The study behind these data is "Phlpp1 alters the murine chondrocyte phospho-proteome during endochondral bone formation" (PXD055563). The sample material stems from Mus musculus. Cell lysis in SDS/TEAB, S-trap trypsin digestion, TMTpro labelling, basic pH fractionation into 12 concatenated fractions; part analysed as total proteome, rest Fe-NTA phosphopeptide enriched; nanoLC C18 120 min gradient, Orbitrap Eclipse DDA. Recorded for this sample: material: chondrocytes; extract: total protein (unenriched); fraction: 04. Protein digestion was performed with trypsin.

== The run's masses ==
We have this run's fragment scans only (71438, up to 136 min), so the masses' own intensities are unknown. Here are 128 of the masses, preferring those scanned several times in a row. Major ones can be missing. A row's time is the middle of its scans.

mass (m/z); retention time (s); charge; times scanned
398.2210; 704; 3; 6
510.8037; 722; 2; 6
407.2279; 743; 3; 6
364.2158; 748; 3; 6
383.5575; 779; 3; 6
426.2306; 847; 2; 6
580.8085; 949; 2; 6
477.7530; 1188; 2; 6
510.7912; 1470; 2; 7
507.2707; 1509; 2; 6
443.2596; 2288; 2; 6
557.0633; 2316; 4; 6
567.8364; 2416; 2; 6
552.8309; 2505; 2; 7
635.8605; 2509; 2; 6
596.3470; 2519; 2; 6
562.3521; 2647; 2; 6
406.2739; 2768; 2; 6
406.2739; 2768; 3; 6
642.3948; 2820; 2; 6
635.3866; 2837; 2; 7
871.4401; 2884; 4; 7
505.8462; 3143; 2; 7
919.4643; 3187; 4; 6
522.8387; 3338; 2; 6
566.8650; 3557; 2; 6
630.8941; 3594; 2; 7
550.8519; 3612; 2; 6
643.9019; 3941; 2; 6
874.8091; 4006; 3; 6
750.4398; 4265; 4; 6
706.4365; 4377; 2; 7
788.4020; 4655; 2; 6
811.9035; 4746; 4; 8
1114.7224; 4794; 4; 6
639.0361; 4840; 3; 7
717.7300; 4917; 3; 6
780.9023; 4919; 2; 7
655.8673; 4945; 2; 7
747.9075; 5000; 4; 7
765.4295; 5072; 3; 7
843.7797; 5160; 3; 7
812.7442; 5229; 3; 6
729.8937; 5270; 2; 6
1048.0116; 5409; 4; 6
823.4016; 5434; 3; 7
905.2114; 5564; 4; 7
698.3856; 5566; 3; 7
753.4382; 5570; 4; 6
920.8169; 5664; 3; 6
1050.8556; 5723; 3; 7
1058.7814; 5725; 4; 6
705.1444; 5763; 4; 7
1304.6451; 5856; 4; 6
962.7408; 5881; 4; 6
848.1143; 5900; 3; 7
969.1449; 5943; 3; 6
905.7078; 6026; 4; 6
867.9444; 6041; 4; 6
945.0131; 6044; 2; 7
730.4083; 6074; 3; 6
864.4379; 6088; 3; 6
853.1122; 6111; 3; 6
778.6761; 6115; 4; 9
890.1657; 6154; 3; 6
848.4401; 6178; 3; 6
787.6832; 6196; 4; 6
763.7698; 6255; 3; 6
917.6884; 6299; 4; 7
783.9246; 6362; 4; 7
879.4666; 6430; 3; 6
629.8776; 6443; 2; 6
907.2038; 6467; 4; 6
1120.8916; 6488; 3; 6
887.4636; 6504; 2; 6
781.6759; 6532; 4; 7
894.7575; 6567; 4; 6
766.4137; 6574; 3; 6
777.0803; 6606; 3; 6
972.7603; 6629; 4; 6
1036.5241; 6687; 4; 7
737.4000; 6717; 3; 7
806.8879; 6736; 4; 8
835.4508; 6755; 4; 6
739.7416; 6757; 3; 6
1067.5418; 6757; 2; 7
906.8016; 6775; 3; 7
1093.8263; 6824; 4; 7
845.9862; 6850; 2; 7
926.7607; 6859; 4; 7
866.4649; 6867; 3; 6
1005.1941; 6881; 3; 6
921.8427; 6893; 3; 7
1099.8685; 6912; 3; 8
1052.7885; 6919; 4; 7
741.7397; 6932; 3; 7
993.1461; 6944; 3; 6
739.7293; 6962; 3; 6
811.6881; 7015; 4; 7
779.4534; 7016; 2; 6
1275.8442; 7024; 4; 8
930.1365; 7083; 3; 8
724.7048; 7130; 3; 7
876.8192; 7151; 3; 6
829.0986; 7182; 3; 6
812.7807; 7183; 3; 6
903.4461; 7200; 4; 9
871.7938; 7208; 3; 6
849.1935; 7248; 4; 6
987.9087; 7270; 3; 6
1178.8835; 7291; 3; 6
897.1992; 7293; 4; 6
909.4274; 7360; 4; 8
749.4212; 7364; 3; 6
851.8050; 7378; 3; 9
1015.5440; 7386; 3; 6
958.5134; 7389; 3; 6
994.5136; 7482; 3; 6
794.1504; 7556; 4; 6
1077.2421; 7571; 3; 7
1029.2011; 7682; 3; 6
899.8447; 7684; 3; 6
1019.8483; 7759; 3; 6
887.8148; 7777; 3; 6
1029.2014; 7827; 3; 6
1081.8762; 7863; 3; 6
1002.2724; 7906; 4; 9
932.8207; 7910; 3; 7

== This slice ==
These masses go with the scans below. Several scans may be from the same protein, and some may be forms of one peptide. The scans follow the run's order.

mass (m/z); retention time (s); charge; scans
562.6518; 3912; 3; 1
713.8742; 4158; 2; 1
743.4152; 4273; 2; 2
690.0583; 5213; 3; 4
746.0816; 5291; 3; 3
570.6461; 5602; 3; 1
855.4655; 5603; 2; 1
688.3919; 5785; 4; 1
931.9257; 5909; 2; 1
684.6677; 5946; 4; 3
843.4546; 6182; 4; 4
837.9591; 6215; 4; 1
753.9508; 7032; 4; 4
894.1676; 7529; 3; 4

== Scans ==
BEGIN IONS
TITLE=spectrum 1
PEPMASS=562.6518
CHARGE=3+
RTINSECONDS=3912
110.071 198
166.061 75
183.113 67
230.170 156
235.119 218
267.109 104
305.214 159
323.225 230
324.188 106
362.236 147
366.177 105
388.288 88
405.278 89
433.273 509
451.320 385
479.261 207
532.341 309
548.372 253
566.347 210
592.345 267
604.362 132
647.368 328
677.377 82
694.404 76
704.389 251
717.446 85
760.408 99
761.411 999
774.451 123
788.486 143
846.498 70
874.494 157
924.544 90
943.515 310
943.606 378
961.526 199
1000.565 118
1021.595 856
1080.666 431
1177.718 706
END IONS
Best candidate: HEVLLISAEQDK[+304.2071] [almost certain, 99%]
From: Vigilin (Hdlbp, Q8VDJ3)
Matched peaks: imm H = 110.07, b2 = 267.11, whole tag = 305.21, b3 = 366.18, y1 = 451.32, b4 = 479.26, y2 = 566.35, b5 = 592.35, y3-17 = 677.38, y3 = 694.40, b7-18 = 774.45

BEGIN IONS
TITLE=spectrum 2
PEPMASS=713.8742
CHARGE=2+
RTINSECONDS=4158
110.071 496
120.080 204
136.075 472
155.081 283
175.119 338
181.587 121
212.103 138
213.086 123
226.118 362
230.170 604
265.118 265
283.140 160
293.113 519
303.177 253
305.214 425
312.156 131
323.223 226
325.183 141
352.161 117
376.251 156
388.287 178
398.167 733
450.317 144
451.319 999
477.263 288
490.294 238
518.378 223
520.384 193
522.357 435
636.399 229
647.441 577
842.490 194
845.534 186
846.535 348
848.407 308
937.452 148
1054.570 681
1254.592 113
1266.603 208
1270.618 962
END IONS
Best candidate: [+304.2071]-ANPNFFEQR [about even, 60%]
From: AF4/FMR2 family member 4 (Aff4, Q9ESC8), if the peptide is right
Matched peaks: imm F = 120.08, y1 = 175.12, y2 = 303.18, whole tag = 305.21, b1 = 376.25, b2 = 490.29, y7 = 937.45

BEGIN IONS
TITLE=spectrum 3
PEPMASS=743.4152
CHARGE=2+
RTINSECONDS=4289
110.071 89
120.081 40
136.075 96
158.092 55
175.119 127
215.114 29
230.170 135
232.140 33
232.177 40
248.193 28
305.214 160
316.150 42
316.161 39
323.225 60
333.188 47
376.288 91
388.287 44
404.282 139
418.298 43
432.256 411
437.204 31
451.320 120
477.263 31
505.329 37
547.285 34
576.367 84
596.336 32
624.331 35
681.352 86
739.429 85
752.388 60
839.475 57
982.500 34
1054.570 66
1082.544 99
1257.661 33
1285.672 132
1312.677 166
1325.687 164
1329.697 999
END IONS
Best candidate: [+304.2071]-VTAYTVDVTGR [almost certain, 99%]
From: AHNAK nucleoprotein (Ahnak, E9Q616)
Matched peaks: imm Y = 136.08, y1-17 = 158.09, y1 = 175.12, y2-17 = 215.11, y2 = 232.14, whole tag = 305.21, internal-TVD = 316.15, y3-17 = 316.16, y3 = 333.19, a1 = 376.29, b1 = 404.28, y4 = 432.26, internal-TAYT = 437.20, b2 = 505.33, y5 = 547.29, b3 = 576.37, b4 = 739.43, b7 = 1054.57, y10 = 1082.54

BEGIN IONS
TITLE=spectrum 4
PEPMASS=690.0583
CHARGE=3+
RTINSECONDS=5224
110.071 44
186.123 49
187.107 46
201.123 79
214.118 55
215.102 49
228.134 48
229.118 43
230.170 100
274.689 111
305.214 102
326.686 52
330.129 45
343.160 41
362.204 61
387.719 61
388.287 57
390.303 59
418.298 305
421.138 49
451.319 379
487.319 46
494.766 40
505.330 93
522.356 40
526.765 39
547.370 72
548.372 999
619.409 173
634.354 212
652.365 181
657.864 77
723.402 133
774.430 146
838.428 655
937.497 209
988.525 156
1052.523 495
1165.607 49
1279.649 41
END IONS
Best candidate: [+304.2071]-ISM[+15.9949]ADVDLNVAAPK[+304.2071] [almost certain, 99%]
From: AHNAK nucleoprotein (Ahnak, E9Q616)
Matched peaks: internal-NV-28 = 186.12, internal-DV-28 = 187.11, internal-DL-28 = 201.12, internal-NV = 214.12, internal-DV = 215.10, internal-LN = 228.13, internal-DL = 229.12, y2^2+ = 274.69, whole tag = 305.21, internal-DVD = 330.13, internal-DLN = 343.16, a1 = 390.30, b1 = 418.30, internal-SM[+15.9949]AD = 421.14, y1 = 451.32, b2-18 = 487.32, b2 = 505.33, y2 = 548.37, y3 = 619.41, b3-18 = 634.35, b3 = 652.37, b4 = 723.40, b5-64 = 774.43, b5 = 838.43, b6 = 937.50, b7-64 = 988.53, b7 = 1052.52, b8 = 1165.61, b9 = 1279.65

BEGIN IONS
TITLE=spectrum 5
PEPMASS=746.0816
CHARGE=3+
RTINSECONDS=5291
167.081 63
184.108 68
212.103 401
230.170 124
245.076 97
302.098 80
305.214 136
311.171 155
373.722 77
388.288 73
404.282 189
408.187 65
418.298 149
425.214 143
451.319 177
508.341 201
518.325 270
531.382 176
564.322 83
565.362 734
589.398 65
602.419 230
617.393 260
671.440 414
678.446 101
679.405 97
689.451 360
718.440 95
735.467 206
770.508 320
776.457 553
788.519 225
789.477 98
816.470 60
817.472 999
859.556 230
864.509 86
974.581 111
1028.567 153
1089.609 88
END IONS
Best candidate: [+304.2071]-VNVEAPNVNMEGLGGK[+304.2071] [almost certain, 99%]
From: AHNAK nucleoprotein (Ahnak, E9Q616)
Matched peaks: internal-PN-28 = 184.11, internal-PN = 212.10, whole tag = 305.21, internal-PNV = 311.17, b1 = 404.28, internal-PNVN = 425.21, y1 = 451.32, y2 = 508.34, b2 = 518.33, y3 = 565.36, a3 = 589.40, b3 = 617.39, y4 = 678.45, y5-17 = 718.44, y5 = 735.47, a5 = 789.48, b5 = 817.47, y6 = 864.51, b7 = 1028.57

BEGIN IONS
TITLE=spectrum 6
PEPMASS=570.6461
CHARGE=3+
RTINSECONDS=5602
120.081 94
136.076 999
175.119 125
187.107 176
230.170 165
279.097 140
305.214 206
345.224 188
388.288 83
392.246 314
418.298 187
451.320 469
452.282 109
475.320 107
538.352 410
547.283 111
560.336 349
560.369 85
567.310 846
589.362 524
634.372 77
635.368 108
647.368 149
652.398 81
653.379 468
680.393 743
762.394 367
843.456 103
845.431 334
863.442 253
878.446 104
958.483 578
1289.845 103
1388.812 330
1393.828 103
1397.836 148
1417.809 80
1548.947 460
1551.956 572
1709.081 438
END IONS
Best candidate: [+304.2071]-FDLYDVDSK[+304.2071] [almost certain, 99%]
From: Copine-5 (Cpne5, Q8JZW4) (or a close relative)
Matched peaks: imm F = 120.08, imm Y = 136.08, internal-YD = 279.10, whole tag = 305.21, y1 = 451.32, b1 = 452.28, y2 = 538.35, b2 = 567.31, y3-18 = 635.37, a3 = 652.40, y3 = 653.38, b3 = 680.39, b4 = 843.46, b5 = 958.48

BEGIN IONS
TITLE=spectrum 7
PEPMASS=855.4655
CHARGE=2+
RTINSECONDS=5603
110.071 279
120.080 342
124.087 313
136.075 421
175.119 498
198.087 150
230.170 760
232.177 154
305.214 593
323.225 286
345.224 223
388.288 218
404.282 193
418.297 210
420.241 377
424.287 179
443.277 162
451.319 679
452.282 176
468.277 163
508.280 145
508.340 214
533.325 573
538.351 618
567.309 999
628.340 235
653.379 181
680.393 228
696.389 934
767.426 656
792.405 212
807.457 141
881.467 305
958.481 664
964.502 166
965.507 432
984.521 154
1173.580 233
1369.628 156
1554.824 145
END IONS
The same neutral mass as scan 6, at another charge and at about the same time. The peaks in common include scan 6's b1, b2, b3, b5, y1, y2 and y3.
Best candidate: [+304.2071]-FDLYDVDSK[+304.2071] [almost certain, 99%]
From: Copine-5 (Cpne5, Q8JZW4) (or a close relative)
Matched peaks: imm F = 120.08, imm Y = 136.08, whole tag = 305.21, a1 = 424.29, y1 = 451.32, b1 = 452.28, y2 = 538.35, b2 = 567.31, y3 = 653.38, b3 = 680.39, b5 = 958.48

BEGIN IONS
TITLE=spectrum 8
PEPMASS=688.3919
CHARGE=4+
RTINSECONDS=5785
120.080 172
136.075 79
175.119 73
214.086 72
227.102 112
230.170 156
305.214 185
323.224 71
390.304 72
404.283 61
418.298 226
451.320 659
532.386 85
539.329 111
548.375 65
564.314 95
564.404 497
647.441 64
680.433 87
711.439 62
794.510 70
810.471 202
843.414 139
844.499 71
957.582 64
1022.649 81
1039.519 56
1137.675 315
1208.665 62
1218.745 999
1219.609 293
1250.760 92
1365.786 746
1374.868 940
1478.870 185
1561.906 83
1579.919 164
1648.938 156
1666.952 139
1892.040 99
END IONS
Best candidate: [+304.2071]-EGVK[+304.2071]DIDITSPEFM[+15.9949]IK[+304.2071] [almost certain, 99%]
From: AHNAK nucleoprotein (Ahnak, E9Q616)
Matched peaks: imm F = 120.08, internal-PE = 227.10, whole tag = 305.21, y1 = 451.32, y2 = 564.40, y3-64 = 647.44, y3 = 711.44, y4-64 = 794.51, b4 = 1022.65, b5 = 1137.68, b6 = 1250.76, b7 = 1365.79, b8 = 1478.87, b9-18 = 1561.91, b9 = 1579.92, b10-18 = 1648.94, b10 = 1666.95

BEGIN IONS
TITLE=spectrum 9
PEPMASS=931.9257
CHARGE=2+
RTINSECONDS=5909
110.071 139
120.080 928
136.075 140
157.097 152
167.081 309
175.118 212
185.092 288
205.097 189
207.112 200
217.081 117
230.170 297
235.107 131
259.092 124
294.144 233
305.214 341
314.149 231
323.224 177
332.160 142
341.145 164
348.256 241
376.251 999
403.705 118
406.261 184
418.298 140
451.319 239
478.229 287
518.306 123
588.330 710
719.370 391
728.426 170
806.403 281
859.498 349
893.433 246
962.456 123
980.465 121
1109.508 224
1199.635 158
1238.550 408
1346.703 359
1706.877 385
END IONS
Best candidate: [+304.2071]-APDMSSSEEFPSFGA [almost certain, 99%]
From: Vigilin (Hdlbp, Q8VDJ3)
Matched peaks: imm F = 120.08, internal-PS-28 = 157.10, internal-PS-18 = 167.08, internal-PS = 185.09, internal-FG = 205.10, internal-SF-28 = 207.11, internal-SE = 217.08, internal-SF = 235.11, internal-EE = 259.09, y3 = 294.14, whole tag = 305.21, internal-FPS-18 = 314.15, internal-FPS = 332.16, a1 = 348.26, b1 = 376.25, y5 = 478.23, b3 = 588.33, b4 = 719.37, b5 = 806.40, b6 = 893.43, b7-18 = 962.46, b7 = 980.47, b8 = 1109.51, b9 = 1238.55

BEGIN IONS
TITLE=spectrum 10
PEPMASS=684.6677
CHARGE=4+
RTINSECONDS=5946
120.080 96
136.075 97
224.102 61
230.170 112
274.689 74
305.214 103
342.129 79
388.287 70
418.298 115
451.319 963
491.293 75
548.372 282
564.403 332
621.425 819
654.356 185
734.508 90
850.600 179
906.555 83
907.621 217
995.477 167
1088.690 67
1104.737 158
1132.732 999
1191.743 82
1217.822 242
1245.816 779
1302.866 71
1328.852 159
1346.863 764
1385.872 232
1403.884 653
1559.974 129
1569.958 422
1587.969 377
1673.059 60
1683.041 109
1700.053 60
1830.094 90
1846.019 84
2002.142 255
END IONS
Best candidate: [+304.2071]-LK[+304.2071]GPQITGPSLEGDLGLK[+304.2071] [almost certain, 99%]
From: AHNAK nucleoprotein (Ahnak, E9Q616)
Matched peaks: whole tag = 305.21, b1 = 418.30, y1 = 451.32, y2 = 564.40, y3 = 621.43, y4 = 734.51, b2 = 850.60, y6 = 906.56, b3 = 907.62, a5 = 1104.74, b5 = 1132.73, a6 = 1217.82, b6 = 1245.82, b7-18 = 1328.85, b7 = 1346.86, b8-18 = 1385.87, b8 = 1403.88, a10 = 1559.97, b10-18 = 1569.96, b10 = 1587.97, b11-18 = 1683.04, b12 = 1830.09, b14 = 2002.14

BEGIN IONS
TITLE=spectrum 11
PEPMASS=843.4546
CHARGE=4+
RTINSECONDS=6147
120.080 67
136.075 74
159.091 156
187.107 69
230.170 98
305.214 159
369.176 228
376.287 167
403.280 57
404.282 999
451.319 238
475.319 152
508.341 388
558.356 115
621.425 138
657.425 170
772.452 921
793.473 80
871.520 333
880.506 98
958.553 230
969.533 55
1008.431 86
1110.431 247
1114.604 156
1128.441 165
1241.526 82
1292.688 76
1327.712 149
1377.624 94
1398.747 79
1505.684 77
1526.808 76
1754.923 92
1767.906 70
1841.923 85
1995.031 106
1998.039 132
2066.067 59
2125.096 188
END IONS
Best candidate: [+304.2071]-VPGVDVSSSLGAGSVEVQAPSLQSGDIGK[+304.2071], carrying a sodium ion in place of a proton (+21.982 Da) at an undetermined site [highly likely, 90%]
From: AHNAK nucleoprotein (Ahnak, E9Q616)
Matched peaks: internal-VS = 187.11, whole tag = 305.21, internal-PGVD = 369.18, a1 = 376.29, b1 = 404.28, y1 = 451.32, y2 = 508.34, b3 = 558.36, y3 = 621.43, b4 = 657.43, b5 = 772.45, y5 = 793.47, b6 = 871.52, y6 = 880.51, b7 = 958.55, b9-18 = 1114.60, y14 = 1754.92, b16 = 1767.91, b18 = 1995.03, y17 = 1998.04, b19 = 2066.07

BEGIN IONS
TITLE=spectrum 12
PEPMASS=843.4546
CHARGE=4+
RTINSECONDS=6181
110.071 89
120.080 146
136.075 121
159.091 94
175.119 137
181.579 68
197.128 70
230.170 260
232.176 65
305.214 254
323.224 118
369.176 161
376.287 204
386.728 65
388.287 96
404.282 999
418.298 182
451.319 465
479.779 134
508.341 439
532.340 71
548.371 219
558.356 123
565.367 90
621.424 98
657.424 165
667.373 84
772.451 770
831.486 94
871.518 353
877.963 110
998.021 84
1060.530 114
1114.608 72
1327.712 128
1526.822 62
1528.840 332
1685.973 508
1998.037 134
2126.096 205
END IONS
Best candidate: [+304.2071]-VPGVDVSSSLGAGSVEVQAPSLQSGDIGK[+304.2071], carrying a sodium ion in place of a proton (+21.982 Da) at an undetermined site [about even, 40%]
From: AHNAK nucleoprotein (Ahnak, E9Q616), if the peptide is right
Matched peaks: whole tag = 305.21, internal-PGVD = 369.18, a1 = 376.29, b1 = 404.28, y1 = 451.32, y2 = 508.34, b3 = 558.36, y3 = 621.42, b4 = 657.42, b5 = 772.45, b6 = 871.52, y14^2+ = 877.96, b9-18 = 1114.61, y10 = 1327.71, y17 = 1998.04, y19 = 2126.10

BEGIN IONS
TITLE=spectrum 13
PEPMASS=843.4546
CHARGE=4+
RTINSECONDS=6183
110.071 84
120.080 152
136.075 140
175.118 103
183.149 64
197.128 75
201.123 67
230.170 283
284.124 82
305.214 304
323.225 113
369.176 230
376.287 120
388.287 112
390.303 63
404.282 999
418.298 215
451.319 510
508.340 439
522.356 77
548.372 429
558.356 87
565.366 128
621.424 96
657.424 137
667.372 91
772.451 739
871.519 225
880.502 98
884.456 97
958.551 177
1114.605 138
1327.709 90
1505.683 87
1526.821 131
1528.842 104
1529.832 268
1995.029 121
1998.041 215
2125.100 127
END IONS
Best candidate: [+304.2071]-VPGVDVSSSLGAGSVEVQAPSLQSGDIGK[+304.2071] plus a sodium ion in place of a proton (+21.982 Da), site not determined [about even, 40%]
From: AHNAK nucleoprotein (Ahnak, E9Q616), if the peptide is right
Matched peaks: internal-SL = 201.12, whole tag = 305.21, internal-PGVD = 369.18, a1 = 376.29, b1 = 404.28, y1 = 451.32, y2 = 508.34, b3 = 558.36, y3 = 621.42, b4 = 657.42, b5 = 772.45, b6 = 871.52, b7 = 958.55, b9-18 = 1114.61, y10 = 1327.71, y12 = 1526.82, y17 = 1998.04

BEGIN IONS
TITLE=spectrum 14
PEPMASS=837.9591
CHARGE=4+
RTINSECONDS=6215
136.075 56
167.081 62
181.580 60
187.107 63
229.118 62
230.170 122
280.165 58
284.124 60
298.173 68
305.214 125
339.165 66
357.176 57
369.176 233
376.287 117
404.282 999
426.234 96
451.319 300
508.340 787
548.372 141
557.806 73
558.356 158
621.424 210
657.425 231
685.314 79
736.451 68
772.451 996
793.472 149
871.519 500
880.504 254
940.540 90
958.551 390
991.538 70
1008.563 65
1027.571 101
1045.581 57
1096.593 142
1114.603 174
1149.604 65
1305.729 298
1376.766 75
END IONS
Compared with scan 11, this peptide measures about 21.98 Da lighter. Recurring here: that scan's b5, b6, b7, y1, y2, y3, y5 and y6.
Best candidate: [+304.2071]-VPGVDVSSSLGAGSVEVQAPSLQSGDIGK[+304.2071] [almost certain, 99%]
From: AHNAK nucleoprotein (Ahnak, E9Q616)
Matched peaks: internal-VS = 187.11, internal-VE = 229.12, internal-PSL-18 = 280.17, internal-PSL = 298.17, whole tag = 305.21, internal-EVQ-18 = 339.17, internal-EVQ = 357.18, internal-PGVD = 369.18, a1 = 376.29, b1 = 404.28, internal-PSLQ = 426.23, y1 = 451.32, y2 = 508.34, b3 = 558.36, y3 = 621.42, b4 = 657.43, y4 = 736.45, b5 = 772.45, y5 = 793.47, b6 = 871.52, y6 = 880.50, b7-18 = 940.54, b7 = 958.55, y7-17 = 991.54, y7 = 1008.56, b8-18 = 1027.57, b8 = 1045.58, b9-18 = 1114.60, y10 = 1305.73, y11 = 1376.77

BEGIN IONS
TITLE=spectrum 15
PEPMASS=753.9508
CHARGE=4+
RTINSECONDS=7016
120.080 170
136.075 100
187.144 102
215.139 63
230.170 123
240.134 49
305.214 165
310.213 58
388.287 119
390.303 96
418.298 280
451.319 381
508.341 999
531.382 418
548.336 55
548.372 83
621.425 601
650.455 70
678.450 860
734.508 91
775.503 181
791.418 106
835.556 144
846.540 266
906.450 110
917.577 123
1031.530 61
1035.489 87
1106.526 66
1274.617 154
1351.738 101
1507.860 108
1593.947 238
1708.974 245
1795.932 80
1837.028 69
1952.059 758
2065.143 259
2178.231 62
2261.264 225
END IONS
Best candidate: [+304.2071]-IIFPAAEDK[+304.2071]DQDLITIIGK[+304.2071] [almost certain, 99%]
From: Vigilin (Hdlbp, Q8VDJ3)
Matched peaks: imm F = 120.08, internal-IT-28 = 187.14, internal-IT = 215.14, internal-PAA = 240.13, whole tag = 305.21, a1 = 390.30, b1 = 418.30, y1 = 451.32, y2 = 508.34, b2 = 531.38, internal-DK[+304.2071] = 548.34, y3 = 621.43, a3 = 650.46, b3 = 678.45, y4 = 734.51, b4 = 775.50, internal-DK[+304.2071]DQ = 791.42, y5 = 835.56, b5 = 846.54, b6 = 917.58, b9 = 1593.95, b10 = 1708.97, b11 = 1837.03, b12 = 1952.06, b13 = 2065.14, b14 = 2178.23, b15-18 = 2261.26

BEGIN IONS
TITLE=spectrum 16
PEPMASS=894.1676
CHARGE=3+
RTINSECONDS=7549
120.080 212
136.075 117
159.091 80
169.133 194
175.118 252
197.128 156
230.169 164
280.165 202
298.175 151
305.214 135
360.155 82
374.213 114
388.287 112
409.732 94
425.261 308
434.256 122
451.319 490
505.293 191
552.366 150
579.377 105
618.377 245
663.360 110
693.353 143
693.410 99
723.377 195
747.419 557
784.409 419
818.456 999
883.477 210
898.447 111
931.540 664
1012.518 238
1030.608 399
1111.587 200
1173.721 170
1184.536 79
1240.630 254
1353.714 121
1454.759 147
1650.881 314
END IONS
Best candidate: [+304.2071]-EALEALVPVTIEVEVPFDLHR [almost certain, 99%]
From: Vigilin (Hdlbp, Q8VDJ3)
Matched peaks: imm F = 120.08, internal-VP-28 = 169.13, y1 = 175.12, internal-VP = 197.13, internal-PVT-18 = 280.17, internal-PVT = 298.18, whole tag = 305.21, internal-PFD = 360.16, y3 = 425.26, b1 = 434.26, b2 = 505.29, b3 = 618.38, b4 = 747.42, y6 = 784.41, b5 = 818.46, y7 = 883.48, b6 = 931.54, y8 = 1012.52, b7 = 1030.61, y9 = 1111.59, y10 = 1240.63, y11 = 1353.71, y12 = 1454.76, y14 = 1650.88

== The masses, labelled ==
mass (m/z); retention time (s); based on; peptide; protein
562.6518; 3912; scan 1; HEVLLISAEQDK[+304.2071]; Hdlbp
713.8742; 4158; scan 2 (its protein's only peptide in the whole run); [+304.2071]-ANPNFFEQR (uncertain); Aff4, if the peptide is right (rests on one peptide)
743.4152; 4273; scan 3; [+304.2071]-VTAYTVDVTGR; Ahnak
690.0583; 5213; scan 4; [+304.2071]-ISM[+15.9949]ADVDLNVAAPK[+304.2071]; Ahnak
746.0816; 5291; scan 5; [+304.2071]-VNVEAPNVNMEGLGGK[+304.2071]; Ahnak
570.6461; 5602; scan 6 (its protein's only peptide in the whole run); [+304.2071]-FDLYDVDSK[+304.2071]; Cpne5 (or a close relative) (rests on one peptide)
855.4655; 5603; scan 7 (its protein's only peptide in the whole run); [+304.2071]-FDLYDVDSK[+304.2071]; Cpne5 (or a close relative) (rests on one peptide)
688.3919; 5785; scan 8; [+304.2071]-EGVK[+304.2071]DIDITSPEFM[+15.9949]IK[+304.2071]; Ahnak
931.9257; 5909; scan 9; [+304.2071]-APDMSSSEEFPSFGA; Hdlbp
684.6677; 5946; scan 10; [+304.2071]-LK[+304.2071]GPQITGPSLEGDLGLK[+304.2071]; Ahnak
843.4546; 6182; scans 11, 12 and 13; [+304.2071]-VPGVDVSSSLGAGSVEVQAPSLQSGDIGK[+304.2071], carrying a sodium ion in place of a proton (+21.982 Da) at an undetermined site; Ahnak
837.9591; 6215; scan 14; [+304.2071]-VPGVDVSSSLGAGSVEVQAPSLQSGDIGK[+304.2071]; Ahnak
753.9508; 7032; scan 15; [+304.2071]-IIFPAAEDK[+304.2071]DQDLITIIGK[+304.2071]; Hdlbp
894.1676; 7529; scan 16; [+304.2071]-EALEALVPVTIEVEVPFDLHR; Hdlbp

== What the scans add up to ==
- Scans 1, 9, 15 and 16: 4 peptides of Vigilin (Hdlbp, Q8VDJ3). These scans cover residues 210-221, 761-779, 965-985 and 1241-1255 of its 1268 residues.
- Scans 3, 4, 5, 8, 10, 11 and 14: 6 peptides of AHNAK nucleoprotein (Ahnak, E9Q616). These scans cover residues 158-184, 277-305, 376-393, 575-588 and 665-680 of its 5656 residues. Scans 12 and 13 may belong here too.